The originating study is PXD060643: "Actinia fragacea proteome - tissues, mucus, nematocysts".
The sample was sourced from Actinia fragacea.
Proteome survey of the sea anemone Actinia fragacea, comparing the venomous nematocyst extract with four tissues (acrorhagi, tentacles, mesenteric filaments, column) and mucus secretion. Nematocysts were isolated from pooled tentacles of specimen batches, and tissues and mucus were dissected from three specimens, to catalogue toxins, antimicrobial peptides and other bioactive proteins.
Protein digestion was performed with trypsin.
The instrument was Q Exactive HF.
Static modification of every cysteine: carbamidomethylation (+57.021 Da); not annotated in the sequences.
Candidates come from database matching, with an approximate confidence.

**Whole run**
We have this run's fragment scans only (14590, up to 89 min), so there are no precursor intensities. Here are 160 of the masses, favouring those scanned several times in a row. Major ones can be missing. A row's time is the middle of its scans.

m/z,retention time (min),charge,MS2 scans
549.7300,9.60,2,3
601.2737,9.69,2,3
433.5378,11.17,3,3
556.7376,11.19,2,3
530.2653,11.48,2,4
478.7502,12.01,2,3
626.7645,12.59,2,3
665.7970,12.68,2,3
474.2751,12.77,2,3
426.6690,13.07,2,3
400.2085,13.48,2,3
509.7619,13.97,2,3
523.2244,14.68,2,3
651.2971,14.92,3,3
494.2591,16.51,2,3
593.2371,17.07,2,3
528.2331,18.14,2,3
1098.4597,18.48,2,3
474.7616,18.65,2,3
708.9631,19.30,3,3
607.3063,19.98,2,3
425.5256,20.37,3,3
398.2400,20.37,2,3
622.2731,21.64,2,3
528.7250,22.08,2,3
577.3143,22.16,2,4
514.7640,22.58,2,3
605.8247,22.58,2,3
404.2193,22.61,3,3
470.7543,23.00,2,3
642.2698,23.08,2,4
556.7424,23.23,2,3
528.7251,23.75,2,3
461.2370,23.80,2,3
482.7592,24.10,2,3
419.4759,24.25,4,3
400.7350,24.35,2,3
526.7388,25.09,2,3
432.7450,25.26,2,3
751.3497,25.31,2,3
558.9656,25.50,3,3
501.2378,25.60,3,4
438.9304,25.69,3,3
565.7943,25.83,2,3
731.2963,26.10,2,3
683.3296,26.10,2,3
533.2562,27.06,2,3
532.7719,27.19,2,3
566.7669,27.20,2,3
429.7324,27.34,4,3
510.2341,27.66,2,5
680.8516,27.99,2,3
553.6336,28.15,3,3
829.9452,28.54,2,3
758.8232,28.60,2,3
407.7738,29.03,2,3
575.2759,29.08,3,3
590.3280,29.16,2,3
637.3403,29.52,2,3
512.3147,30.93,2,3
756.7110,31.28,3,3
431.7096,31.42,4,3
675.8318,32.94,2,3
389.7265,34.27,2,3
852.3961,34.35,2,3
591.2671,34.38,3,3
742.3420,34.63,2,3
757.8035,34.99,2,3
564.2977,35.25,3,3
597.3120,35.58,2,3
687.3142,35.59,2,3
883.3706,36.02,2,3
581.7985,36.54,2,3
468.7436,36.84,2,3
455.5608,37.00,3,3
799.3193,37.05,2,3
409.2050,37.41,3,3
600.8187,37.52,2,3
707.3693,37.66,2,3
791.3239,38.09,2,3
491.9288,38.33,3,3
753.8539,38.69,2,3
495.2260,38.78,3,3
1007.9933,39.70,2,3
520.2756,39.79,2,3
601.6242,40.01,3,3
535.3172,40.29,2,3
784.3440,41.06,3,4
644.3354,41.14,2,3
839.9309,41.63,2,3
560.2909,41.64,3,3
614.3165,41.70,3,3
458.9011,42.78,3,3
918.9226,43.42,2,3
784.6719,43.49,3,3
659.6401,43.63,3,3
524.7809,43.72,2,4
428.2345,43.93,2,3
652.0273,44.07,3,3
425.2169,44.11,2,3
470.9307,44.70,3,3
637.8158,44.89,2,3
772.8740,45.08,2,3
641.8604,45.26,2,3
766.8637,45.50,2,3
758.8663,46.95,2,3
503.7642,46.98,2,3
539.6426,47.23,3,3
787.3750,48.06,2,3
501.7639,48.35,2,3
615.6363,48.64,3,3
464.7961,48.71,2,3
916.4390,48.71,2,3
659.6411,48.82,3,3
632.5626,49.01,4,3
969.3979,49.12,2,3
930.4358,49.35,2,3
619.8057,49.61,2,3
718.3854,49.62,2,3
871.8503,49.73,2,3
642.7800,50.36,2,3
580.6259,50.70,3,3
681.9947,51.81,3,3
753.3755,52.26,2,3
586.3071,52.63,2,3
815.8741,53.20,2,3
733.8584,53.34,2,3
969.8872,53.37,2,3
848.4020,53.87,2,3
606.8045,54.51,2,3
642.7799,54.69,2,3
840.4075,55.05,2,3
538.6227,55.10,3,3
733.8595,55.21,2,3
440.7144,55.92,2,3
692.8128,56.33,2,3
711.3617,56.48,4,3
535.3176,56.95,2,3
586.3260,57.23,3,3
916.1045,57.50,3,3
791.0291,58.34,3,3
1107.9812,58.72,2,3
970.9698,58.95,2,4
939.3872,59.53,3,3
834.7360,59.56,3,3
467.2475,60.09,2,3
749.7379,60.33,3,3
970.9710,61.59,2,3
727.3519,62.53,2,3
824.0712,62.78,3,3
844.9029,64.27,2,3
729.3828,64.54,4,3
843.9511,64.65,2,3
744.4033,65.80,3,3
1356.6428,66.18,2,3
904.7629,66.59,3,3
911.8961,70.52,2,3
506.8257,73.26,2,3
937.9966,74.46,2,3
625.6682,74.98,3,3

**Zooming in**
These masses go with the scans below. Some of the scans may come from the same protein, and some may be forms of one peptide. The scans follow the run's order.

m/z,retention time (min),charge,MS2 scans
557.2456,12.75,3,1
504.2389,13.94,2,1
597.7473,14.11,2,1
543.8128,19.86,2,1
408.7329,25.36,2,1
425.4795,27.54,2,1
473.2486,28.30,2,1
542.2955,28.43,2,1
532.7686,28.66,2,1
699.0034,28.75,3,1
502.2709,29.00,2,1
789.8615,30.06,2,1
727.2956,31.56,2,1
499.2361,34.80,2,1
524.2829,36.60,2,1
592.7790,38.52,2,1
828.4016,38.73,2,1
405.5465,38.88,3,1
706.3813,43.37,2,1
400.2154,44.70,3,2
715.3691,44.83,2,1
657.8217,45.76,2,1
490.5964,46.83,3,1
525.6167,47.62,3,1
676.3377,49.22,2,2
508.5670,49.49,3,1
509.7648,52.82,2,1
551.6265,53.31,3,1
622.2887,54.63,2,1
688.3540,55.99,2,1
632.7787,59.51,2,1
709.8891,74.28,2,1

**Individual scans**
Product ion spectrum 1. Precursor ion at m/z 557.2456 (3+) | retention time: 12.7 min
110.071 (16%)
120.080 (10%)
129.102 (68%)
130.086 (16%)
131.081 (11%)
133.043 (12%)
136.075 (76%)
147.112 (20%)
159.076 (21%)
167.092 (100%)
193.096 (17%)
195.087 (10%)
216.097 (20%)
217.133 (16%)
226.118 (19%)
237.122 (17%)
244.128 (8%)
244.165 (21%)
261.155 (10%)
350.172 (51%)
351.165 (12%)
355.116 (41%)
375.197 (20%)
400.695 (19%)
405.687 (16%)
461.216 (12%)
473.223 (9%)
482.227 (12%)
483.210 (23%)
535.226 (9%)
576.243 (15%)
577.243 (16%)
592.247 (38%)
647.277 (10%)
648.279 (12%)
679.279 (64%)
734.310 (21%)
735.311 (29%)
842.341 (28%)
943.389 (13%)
Hits: no confident match

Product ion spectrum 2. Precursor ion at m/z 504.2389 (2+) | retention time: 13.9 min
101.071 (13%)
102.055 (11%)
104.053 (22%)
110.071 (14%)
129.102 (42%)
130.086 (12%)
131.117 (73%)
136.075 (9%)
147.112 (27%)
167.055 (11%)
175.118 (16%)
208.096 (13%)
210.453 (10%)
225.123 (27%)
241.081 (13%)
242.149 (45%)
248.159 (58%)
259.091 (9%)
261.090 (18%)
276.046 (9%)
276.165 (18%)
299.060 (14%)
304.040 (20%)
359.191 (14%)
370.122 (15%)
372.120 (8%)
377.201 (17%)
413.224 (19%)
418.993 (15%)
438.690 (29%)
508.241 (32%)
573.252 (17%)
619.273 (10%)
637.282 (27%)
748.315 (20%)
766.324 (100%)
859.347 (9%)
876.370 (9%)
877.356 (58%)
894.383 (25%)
Hits:
1. LQEEMETK, probability 99%
Ion assignments: 147.112 = y1 | 248.159 = y2 | 377.201 = y3 | 508.241 = y4 | 637.282 = y5 | 766.324 = y6 | 894.383 = y7 | 242.149 = b2 | 129.102 = y1-H2O | 130.086 = y1-NH3 | 359.191 = y3-H2O | 619.273 = y5-H2O | 748.315 = y6-H2O | 876.370 = y7-H2O | 877.356 = y7-NH3 | 438.690 = y7-H2O 2+ | 225.123 = b2-NH3 | 241.081 = internal EE-H2O | 259.091 = internal EE | 261.090 = internal EM | 101.071 = Q immonium | 102.055 = E immonium | 104.053 = M immonium

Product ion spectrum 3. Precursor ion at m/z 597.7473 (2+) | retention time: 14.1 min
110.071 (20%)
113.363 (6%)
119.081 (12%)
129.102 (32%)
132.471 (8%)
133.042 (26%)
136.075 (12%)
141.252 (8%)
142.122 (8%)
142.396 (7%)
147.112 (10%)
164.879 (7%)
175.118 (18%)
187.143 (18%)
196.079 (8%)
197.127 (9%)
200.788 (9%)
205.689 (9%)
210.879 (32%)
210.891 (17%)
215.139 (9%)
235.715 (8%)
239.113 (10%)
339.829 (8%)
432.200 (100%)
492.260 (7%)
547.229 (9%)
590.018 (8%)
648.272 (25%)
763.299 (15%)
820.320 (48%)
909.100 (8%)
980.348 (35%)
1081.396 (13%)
Hits:
1. ITCGDTDPCR, probability 99%
Ion assignments: 175.118 = y1 | 432.200 = y3 | 547.229 = y4 | 820.320 = y7 | 980.348 = y8 | 1081.396 = y9 | 215.139 = b2 | 648.272 = b6 | 763.299 = b7 | 197.127 = b2-H2O | 187.143 = a2 | 133.042 = C(cam) immonium

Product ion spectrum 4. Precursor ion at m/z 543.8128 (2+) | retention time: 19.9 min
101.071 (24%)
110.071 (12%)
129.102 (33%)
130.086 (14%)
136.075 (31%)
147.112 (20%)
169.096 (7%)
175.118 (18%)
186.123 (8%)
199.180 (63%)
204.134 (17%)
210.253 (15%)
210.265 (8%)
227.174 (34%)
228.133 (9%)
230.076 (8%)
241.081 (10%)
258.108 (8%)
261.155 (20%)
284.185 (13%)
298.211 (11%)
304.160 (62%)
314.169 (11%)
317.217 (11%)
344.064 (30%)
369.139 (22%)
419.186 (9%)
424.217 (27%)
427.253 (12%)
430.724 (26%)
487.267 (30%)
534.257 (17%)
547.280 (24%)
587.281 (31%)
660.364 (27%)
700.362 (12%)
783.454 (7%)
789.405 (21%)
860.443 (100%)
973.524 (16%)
Hits:
1. ILAEIKDER, probability 99%
Ion assignments: 175.118 = y1 | 304.160 = y2 | 419.186 = y3 | 547.280 = y4 | 660.364 = y5 | 789.405 = y6 | 860.443 = y7 | 430.724 = y7 2+ | 973.524 = y8 | 487.267 = y8 2+ | 227.174 = b2 | 298.211 = b3 | 427.253 = b4 | 783.454 = b7 | 199.180 = a2 | 314.169 = internal LAE

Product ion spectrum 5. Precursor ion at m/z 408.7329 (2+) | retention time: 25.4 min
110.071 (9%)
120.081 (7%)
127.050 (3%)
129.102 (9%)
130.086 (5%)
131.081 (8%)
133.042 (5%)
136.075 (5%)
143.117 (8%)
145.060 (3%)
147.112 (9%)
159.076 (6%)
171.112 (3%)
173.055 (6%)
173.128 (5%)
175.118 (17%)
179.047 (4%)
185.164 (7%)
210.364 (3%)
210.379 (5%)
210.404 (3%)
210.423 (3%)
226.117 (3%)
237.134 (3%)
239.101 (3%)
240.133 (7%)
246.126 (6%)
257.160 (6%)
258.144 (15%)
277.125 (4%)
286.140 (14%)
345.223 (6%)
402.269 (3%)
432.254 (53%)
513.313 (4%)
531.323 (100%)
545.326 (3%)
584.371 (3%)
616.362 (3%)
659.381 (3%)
Hits:
1. DGIVSAVR, probability 99%
Ion assignments: 175.118 = y1 | 345.223 = y3 | 432.254 = y4 | 531.323 = y5 | 173.055 = b2 | 286.140 = b3 | 257.160 = y2-NH3 | 513.313 = y5-H2O | 145.060 = a2 | 258.144 = a3 | 131.081 = internal SA-CO | 143.117 = internal GI-CO | 159.076 = internal SA | 171.112 = internal GI

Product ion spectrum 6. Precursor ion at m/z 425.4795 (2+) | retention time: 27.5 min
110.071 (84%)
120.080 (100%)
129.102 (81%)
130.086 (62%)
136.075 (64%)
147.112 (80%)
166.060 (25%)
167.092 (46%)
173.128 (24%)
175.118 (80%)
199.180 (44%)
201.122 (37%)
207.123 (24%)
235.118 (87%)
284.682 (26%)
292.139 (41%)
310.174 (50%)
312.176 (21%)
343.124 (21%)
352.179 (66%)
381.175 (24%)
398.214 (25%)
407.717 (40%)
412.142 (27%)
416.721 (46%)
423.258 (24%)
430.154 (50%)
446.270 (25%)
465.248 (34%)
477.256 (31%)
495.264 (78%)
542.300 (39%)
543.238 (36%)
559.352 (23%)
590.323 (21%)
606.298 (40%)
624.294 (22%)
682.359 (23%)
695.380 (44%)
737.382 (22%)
Hits: unassigned

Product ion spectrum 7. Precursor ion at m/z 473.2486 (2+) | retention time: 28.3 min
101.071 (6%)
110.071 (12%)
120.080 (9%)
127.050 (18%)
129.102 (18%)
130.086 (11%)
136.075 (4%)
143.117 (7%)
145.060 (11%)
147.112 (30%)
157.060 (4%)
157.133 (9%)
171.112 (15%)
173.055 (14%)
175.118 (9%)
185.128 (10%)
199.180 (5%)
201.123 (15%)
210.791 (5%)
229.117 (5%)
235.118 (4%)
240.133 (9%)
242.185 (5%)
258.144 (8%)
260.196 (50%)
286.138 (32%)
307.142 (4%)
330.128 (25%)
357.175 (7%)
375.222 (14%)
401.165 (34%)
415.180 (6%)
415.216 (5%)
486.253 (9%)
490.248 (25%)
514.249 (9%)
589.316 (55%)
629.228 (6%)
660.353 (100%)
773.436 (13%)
Hits:
1. GDIAVDDIK, probability 99%
Ion assignments: 147.112 = y1 | 260.196 = y2 | 375.222 = y3 | 490.248 = y4 | 589.316 = y5 | 660.353 = y6 | 773.436 = y7 | 173.055 = b2 | 286.138 = b3 | 357.175 = b4 | 129.102 = y1-H2O | 130.086 = y1-NH3 | 242.185 = y2-H2O | 145.060 = a2 | 258.144 = a3 | 143.117 = internal AV-CO | 157.133 = internal IA-CO | 171.112 = internal AV | 185.128 = internal IA | 201.123 = internal DI-CO | 229.117 = internal DI | 330.128 = internal VDD | 401.165 = internal AVDD

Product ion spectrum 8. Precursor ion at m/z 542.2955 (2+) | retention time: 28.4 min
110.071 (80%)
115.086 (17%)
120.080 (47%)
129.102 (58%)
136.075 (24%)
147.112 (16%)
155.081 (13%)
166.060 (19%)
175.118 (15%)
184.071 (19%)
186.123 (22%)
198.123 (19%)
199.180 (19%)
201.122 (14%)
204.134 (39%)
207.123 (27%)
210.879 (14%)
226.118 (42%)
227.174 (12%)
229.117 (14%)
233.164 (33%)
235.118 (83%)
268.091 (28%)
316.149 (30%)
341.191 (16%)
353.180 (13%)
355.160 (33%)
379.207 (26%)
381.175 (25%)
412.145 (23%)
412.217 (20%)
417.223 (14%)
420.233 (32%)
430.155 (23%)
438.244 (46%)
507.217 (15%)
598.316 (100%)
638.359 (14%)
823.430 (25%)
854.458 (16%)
Hits: not identified

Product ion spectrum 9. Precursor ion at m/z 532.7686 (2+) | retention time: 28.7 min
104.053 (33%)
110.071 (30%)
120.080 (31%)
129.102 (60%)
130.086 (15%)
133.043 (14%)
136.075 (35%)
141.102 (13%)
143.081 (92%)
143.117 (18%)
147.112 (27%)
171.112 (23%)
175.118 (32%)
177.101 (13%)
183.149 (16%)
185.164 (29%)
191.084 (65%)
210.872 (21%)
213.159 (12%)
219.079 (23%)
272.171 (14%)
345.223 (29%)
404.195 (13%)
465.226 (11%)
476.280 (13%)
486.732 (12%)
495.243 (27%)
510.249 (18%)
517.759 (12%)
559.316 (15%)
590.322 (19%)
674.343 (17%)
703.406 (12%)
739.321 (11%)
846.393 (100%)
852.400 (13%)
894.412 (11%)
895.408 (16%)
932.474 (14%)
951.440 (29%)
Hits:
1. IGSDAMTEIK, probability 80%
Ion assignments: 147.112 = y1 | 404.195 = y7 2+ | 894.412 = y8 | 951.440 = y9 | 171.112 = b2 | 129.102 = y1-H2O | 130.086 = y1-NH3 | 674.343 = y6-H2O | 143.117 = a2 | 104.053 = M immonium

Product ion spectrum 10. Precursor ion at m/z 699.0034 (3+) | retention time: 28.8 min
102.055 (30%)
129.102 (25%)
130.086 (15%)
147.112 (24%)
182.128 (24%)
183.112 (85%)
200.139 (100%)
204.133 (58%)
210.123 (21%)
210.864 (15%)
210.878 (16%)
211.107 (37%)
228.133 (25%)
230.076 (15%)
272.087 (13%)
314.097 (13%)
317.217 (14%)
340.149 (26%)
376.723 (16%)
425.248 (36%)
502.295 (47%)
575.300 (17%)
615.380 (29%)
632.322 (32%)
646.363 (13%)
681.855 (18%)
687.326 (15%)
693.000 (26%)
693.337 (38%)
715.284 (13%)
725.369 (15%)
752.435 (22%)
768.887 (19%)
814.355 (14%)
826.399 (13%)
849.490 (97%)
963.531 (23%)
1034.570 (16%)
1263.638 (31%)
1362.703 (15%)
Hits:
1. QVESDSSVNDANPHIANIGK, probability 99%
Ion assignments: 147.112 = y1 | 204.133 = y2 | 317.217 = y3 | 502.295 = y5 | 615.380 = y6 | 752.435 = y7 | 376.723 = y7 2+ | 849.490 = y8 | 425.248 = y8 2+ | 963.531 = y9 | 1034.570 = y10 | 575.300 = y11 2+ | 1263.638 = y12 | 632.322 = y12 2+ | 1362.703 = y13 | 681.855 = y13 2+ | 725.369 = y14 2+ | 768.887 = y15 2+ | 826.399 = y16 2+ | 228.133 = b2 | 129.102 = y1-H2O | 130.086 = y1-NH3 | 210.123 = b2-H2O | 211.107 = b2-NH3 | 340.149 = b3-NH3 | 715.284 = b7-H2O | 814.355 = b8-H2O | 200.139 = a2 | 693.000 = parent-H2O 3+ | 230.076 = internal ND | 646.363 = internal PHIANI | 102.055 = E immonium | 693.337 = parent-H2O 3+ 13C

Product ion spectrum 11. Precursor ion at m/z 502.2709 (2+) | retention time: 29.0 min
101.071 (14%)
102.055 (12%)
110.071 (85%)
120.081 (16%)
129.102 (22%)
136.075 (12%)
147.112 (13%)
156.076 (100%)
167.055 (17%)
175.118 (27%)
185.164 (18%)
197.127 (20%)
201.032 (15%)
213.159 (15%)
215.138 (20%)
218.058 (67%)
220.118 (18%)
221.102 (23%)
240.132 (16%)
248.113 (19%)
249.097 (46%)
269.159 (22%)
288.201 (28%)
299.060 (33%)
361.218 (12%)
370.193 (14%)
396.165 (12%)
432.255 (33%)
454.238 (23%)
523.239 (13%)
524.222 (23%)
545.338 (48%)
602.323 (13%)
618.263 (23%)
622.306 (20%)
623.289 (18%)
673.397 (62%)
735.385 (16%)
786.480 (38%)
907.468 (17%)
Hits:
1. GCIQLAVSR, probability 99%
Ion assignments: 175.118 = y1 | 361.218 = y3 | 432.255 = y4 | 545.338 = y5 | 673.397 = y6 | 786.480 = y7 | 218.058 = b2 | 101.071 = Q immonium

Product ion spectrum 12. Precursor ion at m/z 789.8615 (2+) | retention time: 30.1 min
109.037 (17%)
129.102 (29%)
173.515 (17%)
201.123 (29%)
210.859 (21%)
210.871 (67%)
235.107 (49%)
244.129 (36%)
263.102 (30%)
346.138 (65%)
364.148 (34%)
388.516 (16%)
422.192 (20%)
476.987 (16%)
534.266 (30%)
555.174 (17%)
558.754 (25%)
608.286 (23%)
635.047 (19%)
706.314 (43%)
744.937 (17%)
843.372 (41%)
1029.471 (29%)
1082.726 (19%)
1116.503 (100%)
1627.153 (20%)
Hits:
1. DFTVSSVHGDMQQK, probability 99%
Ion assignments: 534.266 = y4 | 706.314 = y6 | 843.372 = y7 | 422.192 = y7 2+ | 1029.471 = y9 | 1116.503 = y10 | 558.754 = y10 2+ | 608.286 = y11 2+ | 263.102 = b2 | 364.148 = b3 | 129.102 = y1-H2O | 346.138 = b3-H2O | 235.107 = a2 | 201.123 = internal TV

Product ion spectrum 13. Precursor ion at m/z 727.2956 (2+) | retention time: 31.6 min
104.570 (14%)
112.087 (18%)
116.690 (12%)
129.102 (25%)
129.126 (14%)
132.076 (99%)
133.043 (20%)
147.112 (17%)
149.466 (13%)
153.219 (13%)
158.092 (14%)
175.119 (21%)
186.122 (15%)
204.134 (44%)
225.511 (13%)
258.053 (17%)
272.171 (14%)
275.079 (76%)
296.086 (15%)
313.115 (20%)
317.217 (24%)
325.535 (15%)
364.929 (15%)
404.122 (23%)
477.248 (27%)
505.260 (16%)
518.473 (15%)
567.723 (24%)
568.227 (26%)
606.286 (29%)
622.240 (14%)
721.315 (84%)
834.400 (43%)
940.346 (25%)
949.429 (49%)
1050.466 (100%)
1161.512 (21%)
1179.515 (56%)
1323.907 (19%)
Hits:
1. NCETDIDECLGK, probability 90%
Ion assignments: 147.112 = y1 | 204.134 = y2 | 317.217 = y3 | 477.248 = y4 | 606.286 = y5 | 721.315 = y6 | 834.400 = y7 | 949.429 = y8 | 1050.466 = y9 | 1179.515 = y10 | 275.079 = b2 | 404.122 = b3 | 129.102 = y1-H2O | 186.122 = y2-H2O | 1161.512 = y10-H2O | 258.053 = b2-NH3 | 133.043 = C(cam) immonium

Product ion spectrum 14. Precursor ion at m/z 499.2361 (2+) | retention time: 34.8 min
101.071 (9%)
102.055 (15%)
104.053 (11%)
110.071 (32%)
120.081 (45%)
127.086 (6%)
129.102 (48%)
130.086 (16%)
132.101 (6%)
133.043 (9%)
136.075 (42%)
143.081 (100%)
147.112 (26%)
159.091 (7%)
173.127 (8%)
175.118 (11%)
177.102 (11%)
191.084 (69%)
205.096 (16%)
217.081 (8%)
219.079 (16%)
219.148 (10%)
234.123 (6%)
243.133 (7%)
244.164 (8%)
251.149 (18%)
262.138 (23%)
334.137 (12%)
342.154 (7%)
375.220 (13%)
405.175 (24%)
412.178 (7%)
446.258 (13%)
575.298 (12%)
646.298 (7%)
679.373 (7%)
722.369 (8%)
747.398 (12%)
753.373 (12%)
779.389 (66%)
Hits:
1. SMGFEAIDK, probability 99%
Ion assignments: 147.112 = y1 | 262.138 = y2 | 375.220 = y3 | 446.258 = y4 | 575.298 = y5 | 722.369 = y6 | 779.389 = y7 | 219.079 = b2 | 129.102 = y1-H2O | 130.086 = y1-NH3 | 191.084 = a2 | 177.102 = internal GF-CO | 205.096 = internal GF | 334.137 = internal GFE | 405.175 = internal GFEA | 102.055 = E immonium | 104.053 = M immonium | 120.081 = F immonium

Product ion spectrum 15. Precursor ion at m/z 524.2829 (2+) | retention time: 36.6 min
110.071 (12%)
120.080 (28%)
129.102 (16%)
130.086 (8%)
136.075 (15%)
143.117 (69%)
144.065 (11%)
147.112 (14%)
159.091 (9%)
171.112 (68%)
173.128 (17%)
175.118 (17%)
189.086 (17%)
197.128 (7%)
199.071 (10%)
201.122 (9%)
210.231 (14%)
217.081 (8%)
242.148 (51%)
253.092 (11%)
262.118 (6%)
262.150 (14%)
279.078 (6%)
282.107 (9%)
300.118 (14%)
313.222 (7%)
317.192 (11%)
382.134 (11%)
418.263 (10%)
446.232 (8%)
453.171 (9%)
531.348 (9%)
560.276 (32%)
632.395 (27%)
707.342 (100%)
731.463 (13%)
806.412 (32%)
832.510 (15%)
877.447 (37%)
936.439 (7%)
Hits:
1. GLAVFNEAAR, probability 99%
Ion assignments: 175.118 = y1 | 317.192 = y3 | 446.232 = y4 | 560.276 = y5 | 707.342 = y6 | 806.412 = y7 | 877.447 = y8 | 171.112 = b2 | 242.148 = b3 | 143.117 = a2 | 262.118 = internal FN | 120.080 = F immonium

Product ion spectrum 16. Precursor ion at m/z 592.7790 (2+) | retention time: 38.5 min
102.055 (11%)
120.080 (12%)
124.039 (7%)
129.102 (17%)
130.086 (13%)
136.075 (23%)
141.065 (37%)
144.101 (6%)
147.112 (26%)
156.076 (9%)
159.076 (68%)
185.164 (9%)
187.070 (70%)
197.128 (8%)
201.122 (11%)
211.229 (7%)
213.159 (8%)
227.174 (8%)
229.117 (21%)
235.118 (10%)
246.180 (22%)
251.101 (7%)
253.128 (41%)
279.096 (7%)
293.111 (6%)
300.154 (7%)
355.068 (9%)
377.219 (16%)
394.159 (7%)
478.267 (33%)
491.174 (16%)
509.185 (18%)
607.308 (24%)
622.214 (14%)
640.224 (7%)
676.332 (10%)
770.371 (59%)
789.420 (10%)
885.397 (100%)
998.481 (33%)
Hits:
1. GEIDYETMVK, probability 99%
Ion assignments: 147.112 = y1 | 246.180 = y2 | 377.219 = y3 | 478.267 = y4 | 607.308 = y5 | 770.371 = y6 | 885.397 = y7 | 998.481 = y8 | 187.070 = b2 | 300.154 = b3 | 129.102 = y1-H2O | 130.086 = y1-NH3 | 159.076 = a2 | 201.122 = internal ID-CO | 229.117 = internal ID | 251.101 = internal DY-CO | 279.096 = internal DY | 293.111 = internal YE | 394.159 = internal YET | 509.185 = internal DYET | 102.055 = E immonium | 136.075 = Y immonium

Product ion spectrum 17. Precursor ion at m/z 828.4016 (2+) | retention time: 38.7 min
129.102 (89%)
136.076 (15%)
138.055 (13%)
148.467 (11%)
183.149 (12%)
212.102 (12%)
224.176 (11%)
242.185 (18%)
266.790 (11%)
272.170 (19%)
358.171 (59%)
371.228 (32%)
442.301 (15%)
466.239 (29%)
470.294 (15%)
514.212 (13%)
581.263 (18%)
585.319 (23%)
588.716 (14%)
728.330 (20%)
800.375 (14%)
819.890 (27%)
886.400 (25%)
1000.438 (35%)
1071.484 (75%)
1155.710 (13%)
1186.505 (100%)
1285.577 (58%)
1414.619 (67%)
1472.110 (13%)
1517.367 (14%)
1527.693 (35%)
Hits:
1. KLEVDANSAFDQYR, probability 99%
Ion assignments: 466.239 = y3 | 581.263 = y4 | 728.330 = y5 | 886.400 = y7 | 1000.438 = y8 | 1071.484 = y9 | 1186.505 = y10 | 1285.577 = y11 | 1414.619 = y12 | 1527.693 = y13 | 242.185 = b2 | 371.228 = b3 | 470.294 = b4 | 585.319 = b5 | 224.176 = b2-H2O | 442.301 = a4 | 819.890 = parent-NH3 2+ | 136.076 = Y immonium

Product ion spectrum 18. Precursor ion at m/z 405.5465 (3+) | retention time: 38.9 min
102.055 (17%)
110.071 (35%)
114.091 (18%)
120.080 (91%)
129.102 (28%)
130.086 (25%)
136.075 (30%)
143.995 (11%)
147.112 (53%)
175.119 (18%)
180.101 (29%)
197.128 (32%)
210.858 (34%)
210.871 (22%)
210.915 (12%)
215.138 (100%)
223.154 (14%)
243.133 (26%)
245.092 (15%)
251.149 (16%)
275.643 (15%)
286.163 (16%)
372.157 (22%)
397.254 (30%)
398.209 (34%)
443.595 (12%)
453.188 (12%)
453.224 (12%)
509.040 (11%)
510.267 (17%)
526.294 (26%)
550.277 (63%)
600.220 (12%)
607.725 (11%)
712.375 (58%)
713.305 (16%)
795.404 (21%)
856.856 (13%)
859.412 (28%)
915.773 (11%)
Hits:
1. IEIM[Oxidation]WEHIK, probability 99%
Ion assignments: 147.112 = y1 | 397.254 = y3 | 526.294 = y4 | 712.375 = y5 | 859.412 = y6 | 243.133 = b2 | 129.102 = y1-H2O | 130.086 = y1-NH3 | 215.138 = a2 | 453.188 = internal WEH | 600.220 = internal M[Oxidation]WEH | 102.055 = E immonium | 110.071 = H immonium

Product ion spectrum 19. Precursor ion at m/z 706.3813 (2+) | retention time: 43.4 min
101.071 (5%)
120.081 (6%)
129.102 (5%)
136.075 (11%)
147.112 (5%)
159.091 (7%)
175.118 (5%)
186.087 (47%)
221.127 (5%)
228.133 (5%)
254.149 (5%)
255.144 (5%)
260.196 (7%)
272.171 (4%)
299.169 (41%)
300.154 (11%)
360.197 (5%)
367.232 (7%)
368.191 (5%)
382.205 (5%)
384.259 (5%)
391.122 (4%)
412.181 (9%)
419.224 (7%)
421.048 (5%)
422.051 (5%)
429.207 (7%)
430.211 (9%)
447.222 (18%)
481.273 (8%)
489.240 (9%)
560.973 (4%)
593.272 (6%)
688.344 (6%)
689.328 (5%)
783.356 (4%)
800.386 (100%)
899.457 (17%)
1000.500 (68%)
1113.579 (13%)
Hits:
1. ANLITVPVDENAR, probability 99%
Ion assignments: 175.118 = y1 | 360.197 = y3 | 489.240 = y4 | 800.386 = y7 | 899.457 = y8 | 1000.500 = y9 | 1113.579 = y10 | 186.087 = b2 | 299.169 = b3 | 783.356 = y7-NH3 | 228.133 = internal NL

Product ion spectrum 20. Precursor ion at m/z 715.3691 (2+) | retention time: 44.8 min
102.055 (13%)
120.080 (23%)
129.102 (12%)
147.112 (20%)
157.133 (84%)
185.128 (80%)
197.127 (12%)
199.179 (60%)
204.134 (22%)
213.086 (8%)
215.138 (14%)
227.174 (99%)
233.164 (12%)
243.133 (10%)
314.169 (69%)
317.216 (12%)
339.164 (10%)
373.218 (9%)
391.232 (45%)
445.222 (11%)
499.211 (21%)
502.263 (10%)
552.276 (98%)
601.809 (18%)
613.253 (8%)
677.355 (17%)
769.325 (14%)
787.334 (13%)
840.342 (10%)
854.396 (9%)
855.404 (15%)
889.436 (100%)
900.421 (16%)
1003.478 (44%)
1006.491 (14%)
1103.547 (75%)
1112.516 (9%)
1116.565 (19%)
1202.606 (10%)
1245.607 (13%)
Hits:
1. AIEINPDSAQPFK, probability 99%
Ion assignments: 147.112 = y1 | 391.232 = y3 | 677.355 = y6 | 889.436 = y8 | 445.222 = y8 2+ | 1003.478 = y9 | 1116.565 = y10 | 1245.607 = y11 | 185.128 = b2 | 314.169 = b3 | 129.102 = y1-H2O | 373.218 = y3-H2O | 502.263 = y4-NH3 | 157.133 = a2 | 213.086 = internal PD | 215.138 = internal IE-CO | 243.133 = internal IE | 499.211 = internal PDSAQ | 102.055 = E immonium | 120.080 = F immonium

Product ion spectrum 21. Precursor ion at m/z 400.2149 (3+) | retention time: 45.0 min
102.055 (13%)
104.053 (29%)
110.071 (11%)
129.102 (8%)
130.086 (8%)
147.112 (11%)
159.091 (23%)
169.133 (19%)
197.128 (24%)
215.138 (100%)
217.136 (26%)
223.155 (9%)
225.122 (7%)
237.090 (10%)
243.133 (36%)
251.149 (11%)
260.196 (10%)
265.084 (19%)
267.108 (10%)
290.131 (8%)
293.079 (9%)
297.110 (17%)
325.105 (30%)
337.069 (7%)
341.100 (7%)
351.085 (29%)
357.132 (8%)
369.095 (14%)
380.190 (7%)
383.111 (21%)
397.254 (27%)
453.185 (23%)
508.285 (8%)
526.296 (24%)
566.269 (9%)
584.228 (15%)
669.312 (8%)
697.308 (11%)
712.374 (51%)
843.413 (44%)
Against scan 18, this peptide measures about 15.99 Da lighter. Shared peaks include scan 18's b2, y1, y3, y4 and y5. Moved by the same mass: that scan's y6 to 843.413.
Hits:
1. IEIMWEHIK, probability 99%
Ion assignments: 147.112 = y1 | 260.196 = y2 | 397.254 = y3 | 526.296 = y4 | 712.374 = y5 | 843.413 = y6 | 243.133 = b2 | 129.102 = y1-H2O | 130.086 = y1-NH3 | 508.285 = y4-H2O | 225.122 = b2-H2O | 215.138 = a2 | 223.155 = internal HI-CO | 251.149 = internal HI | 267.108 = internal EH | 380.190 = internal EHI | 453.185 = internal WEH | 566.269 = internal WEHI | 584.228 = internal MWEH | 102.055 = E immonium | 104.053 = M immonium | 110.071 = H immonium | 159.091 = W immonium

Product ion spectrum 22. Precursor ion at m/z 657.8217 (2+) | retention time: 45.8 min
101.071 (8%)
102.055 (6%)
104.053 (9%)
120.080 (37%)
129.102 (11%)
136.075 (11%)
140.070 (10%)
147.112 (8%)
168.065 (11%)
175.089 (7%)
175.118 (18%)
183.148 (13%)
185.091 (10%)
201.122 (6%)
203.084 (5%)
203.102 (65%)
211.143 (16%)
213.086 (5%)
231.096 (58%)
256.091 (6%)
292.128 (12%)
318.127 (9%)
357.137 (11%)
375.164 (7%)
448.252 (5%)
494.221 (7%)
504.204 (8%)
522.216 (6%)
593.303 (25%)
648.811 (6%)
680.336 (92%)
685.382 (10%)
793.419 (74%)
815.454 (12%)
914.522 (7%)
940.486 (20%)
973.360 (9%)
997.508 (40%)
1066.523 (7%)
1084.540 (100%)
Hits:
1. TESGFISSSMLR, probability 99%
Ion assignments: 175.118 = y1 | 593.303 = y5 | 680.336 = y6 | 793.419 = y7 | 940.486 = y8 | 997.508 = y9 | 1084.540 = y10 | 231.096 = b2 | 318.127 = b3 | 522.216 = b5 | 1066.523 = y10-H2O | 213.086 = b2-H2O | 357.137 = b4-H2O | 504.204 = b5-H2O | 203.102 = a2 | 494.221 = a5 | 648.811 = parent-H2O 2+ | 201.122 = internal IS | 292.128 = internal SGF | 102.055 = E immonium | 104.053 = M immonium | 120.080 = F immonium

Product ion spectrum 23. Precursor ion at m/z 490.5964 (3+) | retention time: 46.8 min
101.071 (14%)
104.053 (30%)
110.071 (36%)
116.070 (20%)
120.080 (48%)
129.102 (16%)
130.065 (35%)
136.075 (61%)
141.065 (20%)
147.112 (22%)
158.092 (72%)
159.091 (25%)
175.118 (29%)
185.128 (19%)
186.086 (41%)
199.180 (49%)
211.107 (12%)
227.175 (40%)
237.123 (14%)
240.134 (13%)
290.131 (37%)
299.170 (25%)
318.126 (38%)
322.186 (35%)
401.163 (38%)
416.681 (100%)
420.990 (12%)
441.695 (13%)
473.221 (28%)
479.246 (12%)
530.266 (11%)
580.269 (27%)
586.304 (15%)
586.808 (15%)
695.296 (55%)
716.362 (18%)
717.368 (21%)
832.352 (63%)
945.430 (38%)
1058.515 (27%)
Hits:
1. NALILIHDEEFR, probability 99%
Ion assignments: 175.118 = y1 | 322.186 = y2 | 580.269 = y4 | 695.296 = y5 | 832.352 = y6 | 416.681 = y6 2+ | 945.430 = y7 | 473.221 = y7 2+ | 1058.515 = y8 | 586.304 = y9 2+ | 186.086 = b2 | 299.170 = b3 | 158.092 = a2 | 185.128 = internal AL | 199.180 = internal LI-CO | 227.175 = internal LI | 110.071 = H immonium | 120.080 = F immonium | 586.808 = y9 2+ 13C

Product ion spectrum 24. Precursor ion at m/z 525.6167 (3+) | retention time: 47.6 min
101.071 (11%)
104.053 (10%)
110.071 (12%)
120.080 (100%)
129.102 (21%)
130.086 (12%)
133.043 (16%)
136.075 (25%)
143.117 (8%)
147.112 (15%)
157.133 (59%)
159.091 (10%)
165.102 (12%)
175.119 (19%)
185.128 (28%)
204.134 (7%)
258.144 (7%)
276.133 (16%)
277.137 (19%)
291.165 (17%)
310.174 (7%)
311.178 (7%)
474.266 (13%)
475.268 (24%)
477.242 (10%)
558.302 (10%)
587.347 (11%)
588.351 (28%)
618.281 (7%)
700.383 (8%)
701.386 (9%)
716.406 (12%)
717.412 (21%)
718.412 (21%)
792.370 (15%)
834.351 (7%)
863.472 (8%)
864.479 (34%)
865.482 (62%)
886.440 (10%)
Hits:
1. KGGMIAVDNVLWSGK, probability 90%
Ion assignments: 147.112 = y1 | 204.134 = y2 | 291.165 = y3 | 477.242 = y4 | 558.302 = b6 | 886.440 = b9 | 129.102 = y1-H2O | 130.086 = y1-NH3 | 104.053 = M immonium | 159.091 = W immonium

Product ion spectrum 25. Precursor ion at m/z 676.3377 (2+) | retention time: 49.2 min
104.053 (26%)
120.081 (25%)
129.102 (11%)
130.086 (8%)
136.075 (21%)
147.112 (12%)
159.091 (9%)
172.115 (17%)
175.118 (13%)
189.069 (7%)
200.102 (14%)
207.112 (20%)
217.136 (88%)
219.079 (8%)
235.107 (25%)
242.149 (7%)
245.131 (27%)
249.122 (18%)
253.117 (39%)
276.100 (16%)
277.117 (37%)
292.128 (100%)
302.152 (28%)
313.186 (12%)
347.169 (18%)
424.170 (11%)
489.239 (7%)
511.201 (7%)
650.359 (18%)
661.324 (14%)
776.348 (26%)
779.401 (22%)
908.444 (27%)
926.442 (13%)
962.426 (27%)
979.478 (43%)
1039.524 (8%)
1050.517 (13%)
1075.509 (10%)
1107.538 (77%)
Hits:
1. MLGAAEESQLFR, probability 99%
Ion assignments: 175.118 = y1 | 650.359 = y5 | 779.401 = y6 | 908.444 = y7 | 979.478 = y8 | 1050.517 = y9 | 1107.538 = y10 | 245.131 = b2 | 302.152 = b3 | 217.136 = a2 | 200.102 = internal GAA | 242.149 = internal QL | 313.186 = internal LGAA | 104.053 = M immonium | 120.081 = F immonium

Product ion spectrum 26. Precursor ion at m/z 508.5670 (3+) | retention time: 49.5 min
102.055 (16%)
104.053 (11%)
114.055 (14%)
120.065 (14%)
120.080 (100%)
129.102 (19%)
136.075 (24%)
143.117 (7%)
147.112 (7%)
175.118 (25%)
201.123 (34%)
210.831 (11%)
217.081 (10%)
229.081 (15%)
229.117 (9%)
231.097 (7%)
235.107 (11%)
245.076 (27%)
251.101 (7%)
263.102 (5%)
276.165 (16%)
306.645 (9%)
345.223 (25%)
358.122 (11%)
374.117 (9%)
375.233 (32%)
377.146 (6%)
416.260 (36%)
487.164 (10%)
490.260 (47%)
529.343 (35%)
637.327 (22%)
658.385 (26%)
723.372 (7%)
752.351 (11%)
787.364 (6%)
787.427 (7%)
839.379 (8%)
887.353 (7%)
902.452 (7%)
Hits:
1. MKDYFSDFDVTR, probability 99%
Ion assignments: 175.118 = y1 | 276.165 = y2 | 375.233 = y3 | 490.260 = y4 | 637.327 = y5 | 752.351 = y6 | 839.379 = y7 | 887.353 = b7 | 201.123 = internal VT | 235.107 = internal FS | 263.102 = internal DF | 104.053 = M immonium | 120.080 = F immonium | 136.075 = Y immonium

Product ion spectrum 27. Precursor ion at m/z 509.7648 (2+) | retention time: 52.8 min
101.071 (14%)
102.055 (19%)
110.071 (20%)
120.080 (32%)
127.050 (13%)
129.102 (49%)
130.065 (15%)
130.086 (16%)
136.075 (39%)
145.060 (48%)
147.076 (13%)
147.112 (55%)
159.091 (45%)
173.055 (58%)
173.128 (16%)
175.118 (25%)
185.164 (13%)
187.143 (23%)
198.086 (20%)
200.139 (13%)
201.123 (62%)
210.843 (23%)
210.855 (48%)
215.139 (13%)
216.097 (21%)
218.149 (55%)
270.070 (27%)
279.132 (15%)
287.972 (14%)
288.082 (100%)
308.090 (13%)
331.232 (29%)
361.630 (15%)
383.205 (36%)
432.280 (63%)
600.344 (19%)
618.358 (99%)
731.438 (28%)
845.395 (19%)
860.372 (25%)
Hits:
1. DGDLWTLAK, probability 99%
Ion assignments: 147.112 = y1 | 218.149 = y2 | 331.232 = y3 | 432.280 = y4 | 618.358 = y5 | 731.438 = y6 | 173.055 = b2 | 288.082 = b3 | 129.102 = y1-H2O | 130.086 = y1-NH3 | 200.139 = y2-H2O | 201.123 = y2-NH3 | 600.344 = y5-H2O | 270.070 = b3-H2O | 145.060 = a2 | 187.143 = internal TL-CO | 215.139 = internal TL | 159.091 = W immonium

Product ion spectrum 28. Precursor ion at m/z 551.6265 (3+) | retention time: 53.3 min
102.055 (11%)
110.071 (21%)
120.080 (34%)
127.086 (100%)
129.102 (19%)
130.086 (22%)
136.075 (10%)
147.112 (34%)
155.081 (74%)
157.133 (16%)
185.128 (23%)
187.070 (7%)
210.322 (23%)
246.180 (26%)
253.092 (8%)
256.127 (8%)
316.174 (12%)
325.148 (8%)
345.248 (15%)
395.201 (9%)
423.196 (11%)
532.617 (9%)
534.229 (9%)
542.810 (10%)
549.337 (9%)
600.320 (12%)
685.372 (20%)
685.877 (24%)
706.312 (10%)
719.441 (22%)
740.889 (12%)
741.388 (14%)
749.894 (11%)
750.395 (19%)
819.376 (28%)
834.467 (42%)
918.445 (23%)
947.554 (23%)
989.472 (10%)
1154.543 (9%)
Hits:
1. GPQ[Deamidated]GIDHLDGIGFVVK, probability 98%
Ion assignments: 147.112 = y1 | 246.180 = y2 | 345.248 = y3 | 549.337 = y5 | 719.441 = y7 | 834.467 = y8 | 947.554 = y9 | 542.810 = y10 2+ | 600.320 = y11 2+ | 685.372 = y13 2+ | 749.894 = y14 2+ | 532.617 = y15 3+ | 155.081 = b2 | 706.312 = b7 | 129.102 = y1-H2O | 130.086 = y1-NH3 | 740.889 = y14-H2O 2+ | 741.388 = y14-NH3 2+ | 127.086 = a2 | 256.127 = a3 | 187.070 = internal Q[Deamidated]G | 253.092 = internal DH | 423.196 = internal GIDH | 110.071 = H immonium | 120.080 = F immonium | 685.877 = y13 2+ 13C | 750.395 = y14 2+ 13C

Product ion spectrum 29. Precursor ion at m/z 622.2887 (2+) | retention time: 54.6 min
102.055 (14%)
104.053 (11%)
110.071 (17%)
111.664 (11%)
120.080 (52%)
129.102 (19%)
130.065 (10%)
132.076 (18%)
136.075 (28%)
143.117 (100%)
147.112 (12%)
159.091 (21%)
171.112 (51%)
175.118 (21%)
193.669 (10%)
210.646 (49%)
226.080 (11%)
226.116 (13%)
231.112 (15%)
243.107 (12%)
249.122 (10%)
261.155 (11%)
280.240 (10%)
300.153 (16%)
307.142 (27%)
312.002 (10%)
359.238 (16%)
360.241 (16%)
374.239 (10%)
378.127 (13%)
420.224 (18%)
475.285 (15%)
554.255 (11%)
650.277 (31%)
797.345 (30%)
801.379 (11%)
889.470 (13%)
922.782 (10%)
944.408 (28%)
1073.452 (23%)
Hits:
1. AVEFFDDLCK, probability 99%
Ion assignments: 147.112 = y1 | 307.142 = y2 | 420.224 = y3 | 650.277 = y5 | 797.345 = y6 | 944.408 = y7 | 1073.452 = y8 | 171.112 = b2 | 300.153 = b3 | 129.102 = y1-H2O | 143.117 = a2 | 378.127 = internal FDD | 102.055 = E immonium | 120.080 = F immonium

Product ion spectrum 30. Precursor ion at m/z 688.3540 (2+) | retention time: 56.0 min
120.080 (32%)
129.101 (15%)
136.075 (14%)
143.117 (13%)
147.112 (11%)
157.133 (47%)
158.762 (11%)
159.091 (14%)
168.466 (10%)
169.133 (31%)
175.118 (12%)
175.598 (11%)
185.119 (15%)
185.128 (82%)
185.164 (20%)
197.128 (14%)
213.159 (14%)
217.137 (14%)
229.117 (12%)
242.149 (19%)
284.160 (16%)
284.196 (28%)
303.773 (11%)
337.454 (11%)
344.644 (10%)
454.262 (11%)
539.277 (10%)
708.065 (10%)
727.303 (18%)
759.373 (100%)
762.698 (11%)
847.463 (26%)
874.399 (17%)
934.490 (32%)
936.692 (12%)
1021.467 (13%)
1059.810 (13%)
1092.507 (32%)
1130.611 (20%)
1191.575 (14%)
Hits:
1. AIVAFDPNQWSK, probability 99%
Ion assignments: 147.112 = y1 | 759.373 = y6 | 874.399 = y7 | 1021.467 = y8 | 1092.507 = y9 | 1191.575 = y10 | 185.128 = b2 | 284.196 = b3 | 129.101 = y1-H2O | 157.133 = a2 | 185.164 = internal IV-CO | 213.159 = internal IV | 120.080 = F immonium | 159.091 = W immonium

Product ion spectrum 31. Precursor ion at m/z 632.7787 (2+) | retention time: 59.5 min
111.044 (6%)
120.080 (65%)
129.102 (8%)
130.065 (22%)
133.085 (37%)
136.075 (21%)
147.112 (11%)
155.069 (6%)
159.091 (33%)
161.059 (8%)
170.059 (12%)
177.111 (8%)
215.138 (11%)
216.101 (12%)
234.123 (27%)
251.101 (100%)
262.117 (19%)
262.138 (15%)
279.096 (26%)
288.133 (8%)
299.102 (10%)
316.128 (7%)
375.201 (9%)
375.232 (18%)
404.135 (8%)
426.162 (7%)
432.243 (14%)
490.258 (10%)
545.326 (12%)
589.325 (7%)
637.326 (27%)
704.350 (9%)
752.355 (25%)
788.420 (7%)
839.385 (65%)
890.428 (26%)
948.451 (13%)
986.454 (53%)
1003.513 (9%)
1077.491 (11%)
Against scan 26, the neutral mass is about 259.14 Da lighter. The peaks in common include that scan's y3, y4, y5, y6 and y7.
Hits:
1. DYFSDFDVTR, probability 99%
Ion assignments: 375.232 = y3 | 490.258 = y4 | 637.326 = y5 | 752.355 = y6 | 839.385 = y7 | 986.454 = y8 | 279.096 = b2 | 426.162 = b3 | 251.101 = a2 | 120.080 = F immonium | 136.075 = Y immonium

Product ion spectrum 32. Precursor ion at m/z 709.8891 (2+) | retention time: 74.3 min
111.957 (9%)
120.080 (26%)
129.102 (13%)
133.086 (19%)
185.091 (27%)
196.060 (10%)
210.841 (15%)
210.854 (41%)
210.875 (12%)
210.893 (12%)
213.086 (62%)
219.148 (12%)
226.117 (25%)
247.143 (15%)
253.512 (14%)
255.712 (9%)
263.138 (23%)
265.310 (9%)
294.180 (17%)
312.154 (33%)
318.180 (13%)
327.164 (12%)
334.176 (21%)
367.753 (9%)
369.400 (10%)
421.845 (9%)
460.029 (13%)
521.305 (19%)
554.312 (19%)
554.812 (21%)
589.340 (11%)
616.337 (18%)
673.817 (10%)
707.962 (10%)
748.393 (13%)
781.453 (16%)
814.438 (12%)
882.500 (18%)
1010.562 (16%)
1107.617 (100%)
Hits:
1. DPVPQTFINIFK, probability 99%
Ion assignments: 294.180 = y2 | 521.305 = y4 | 781.453 = y6 | 882.500 = y7 | 1010.562 = y8 | 1107.617 = y9 | 554.312 = y9 2+ | 213.086 = b2 | 312.154 = b3 | 129.102 = y1-H2O | 185.091 = a2 | 226.117 = internal PQ | 327.164 = internal PQT | 120.080 = F immonium | 554.812 = y9 2+ 13C

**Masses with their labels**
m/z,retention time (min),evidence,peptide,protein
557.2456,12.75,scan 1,unlabelled,-
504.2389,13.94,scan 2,LQEEMETK,Radixin-like (A0A6P8INA7)
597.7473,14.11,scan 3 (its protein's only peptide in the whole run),ITCGDTDPCR,Phospholipase A2 (A0A6P8J0E5) (rests on one peptide)
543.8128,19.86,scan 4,ILAEIKDER,Uncharacterized protein LOC116298089 (A0A6P8I3D3)
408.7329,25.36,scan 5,DGIVSAVR,Uncharacterized protein LOC116307851 (A0A6P8J899)
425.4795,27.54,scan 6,unlabelled,-
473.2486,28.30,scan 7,GDIAVDDIK,Metalloendopeptidase (A0A6P8HM97)
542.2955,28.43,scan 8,unlabelled,-
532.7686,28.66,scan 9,IGSDAMTEIK (uncertain),"Uncharacterized protein LOC116298089 (A0A6P8I3D3), if the peptide is right"
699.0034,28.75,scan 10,QVESDSSVNDANPHIANIGK,F-actin-capping protein subunit beta (A0A6P8IPY4)
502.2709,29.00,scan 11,GCIQLAVSR,AP-2 complex subunit alpha (A0A6P8IMR0)
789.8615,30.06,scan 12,DFTVSSVHGDMQQK,RNA helicase (A0A6P8HNP3)
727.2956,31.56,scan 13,NCETDIDECLGK,Fibrillin-2-like (A0A6P8IHD2)
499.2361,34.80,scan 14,SMGFEAIDK,Arginine kinase-like (A0A6P8J6I9)
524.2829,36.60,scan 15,GLAVFNEAAR,Arachidonate 5-lipoxygenase-like (A0A6P8IUB4)
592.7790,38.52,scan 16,GEIDYETMVK,Myosin-2 essential light chain-like (A0A6P8HQL0)
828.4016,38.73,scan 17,KLEVDANSAFDQYR,F-actin-capping protein subunit beta (A0A6P8IPY4)
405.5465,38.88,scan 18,IEIM[Oxidation]WEHIK,Metalloendopeptidase (A0A6P8HM97)
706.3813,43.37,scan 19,ANLITVPVDENAR,Uncharacterized protein LOC116287358 isoform X1 (A0A6P8H366)
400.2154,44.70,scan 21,IEIMWEHIK,Metalloendopeptidase (A0A6P8HM97)
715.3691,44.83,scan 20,AIEINPDSAQPFK,Hsc70-interacting protein-like isoform X1 (A0A6P8H644)
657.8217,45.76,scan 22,TESGFISSSMLR,Myosin-2 essential light chain-like (A0A6P8HQL0)
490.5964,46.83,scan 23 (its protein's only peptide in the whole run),NALILIHDEEFR,Uncharacterized protein LOC116295668 (A0A6P8HVQ5) (rests on one peptide)
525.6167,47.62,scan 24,KGGMIAVDNVLWSGK,Probable caffeoyl-CoA O-methyltransferase 1 (A0A6P8H3R2)
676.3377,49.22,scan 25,MLGAAEESQLFR,Probable caffeoyl-CoA O-methyltransferase 1 (A0A6P8H3R2)
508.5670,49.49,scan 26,MKDYFSDFDVTR,Uncharacterized protein LOC116307851 (A0A6P8J899)
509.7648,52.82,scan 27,DGDLWTLAK,Arachidonate 5-lipoxygenase-like (A0A6P8IUB4)
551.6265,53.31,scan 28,GPQ[Deamidated]GIDHLDGIGFVVK,Uncharacterized protein LOC116298089 (A0A6P8I3D3)
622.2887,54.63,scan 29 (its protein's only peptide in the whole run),AVEFFDDLCK,"Fructose-2,6-bisphosphatase TIGAR (A0A6P8HPK0) (rests on one peptide)"
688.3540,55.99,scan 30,AIVAFDPNQWSK,Uncharacterized protein LOC116307851 (A0A6P8J899)
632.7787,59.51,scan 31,DYFSDFDVTR,Uncharacterized protein LOC116307851 (A0A6P8J899)
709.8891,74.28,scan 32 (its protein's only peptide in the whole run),DPVPQTFINIFK,Maestro heat-like repeat-containing protein family member 1 (A0A6P8J5D3) (rests on one peptide)

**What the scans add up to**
- Scans 4 and 28: 2 peptides of Uncharacterized protein LOC116298089 (LOC116298089, A0A6P8I3D3, Actinia tenebrosa). These scans cover residues 464-479 and 831-839 of its 856 residues. Scan 9 may belong here too.
- Scans 5, 26, 30 and 31: 4 peptides of Uncharacterized protein LOC116307851 (LOC116307851, A0A6P8J899, Actinia tenebrosa). These scans cover residues 41-48, 69-80 and 137-148 of its 1224 residues.
- Scans 7, 18 and 21: 2 peptides of Metalloendopeptidase (LOC116294079, A0A6P8HM97, Actinia tenebrosa). These scans cover residues 192-200 and 543-551 of its 558 residues.
- Scans 10 and 17: 2 peptides of F-actin-capping protein subunit beta (LOC116303685, A0A6P8IPY4, Actinia tenebrosa). These scans cover residues 107-120 and 208-227 of its 283 residues.
- Scans 15 and 27: 2 peptides of Arachidonate 5-lipoxygenase-like (LOC116304967, A0A6P8IUB4, Actinia tenebrosa). These scans cover residues 93-102 and 293-301 of its 622 residues.
- Scans 16 and 22: 2 peptides of Myosin-2 essential light chain-like (LOC116291873, A0A6P8HQL0, Actinia tenebrosa). These scans cover residues 100-111 and 138-147 of its 152 residues.
- Scans 24 and 25: 2 peptides of Probable caffeoyl-CoA O-methyltransferase 1 (LOC116287643, A0A6P8H3R2, Actinia tenebrosa). These scans cover residues 85-96 and 206-220 of its 265 residues.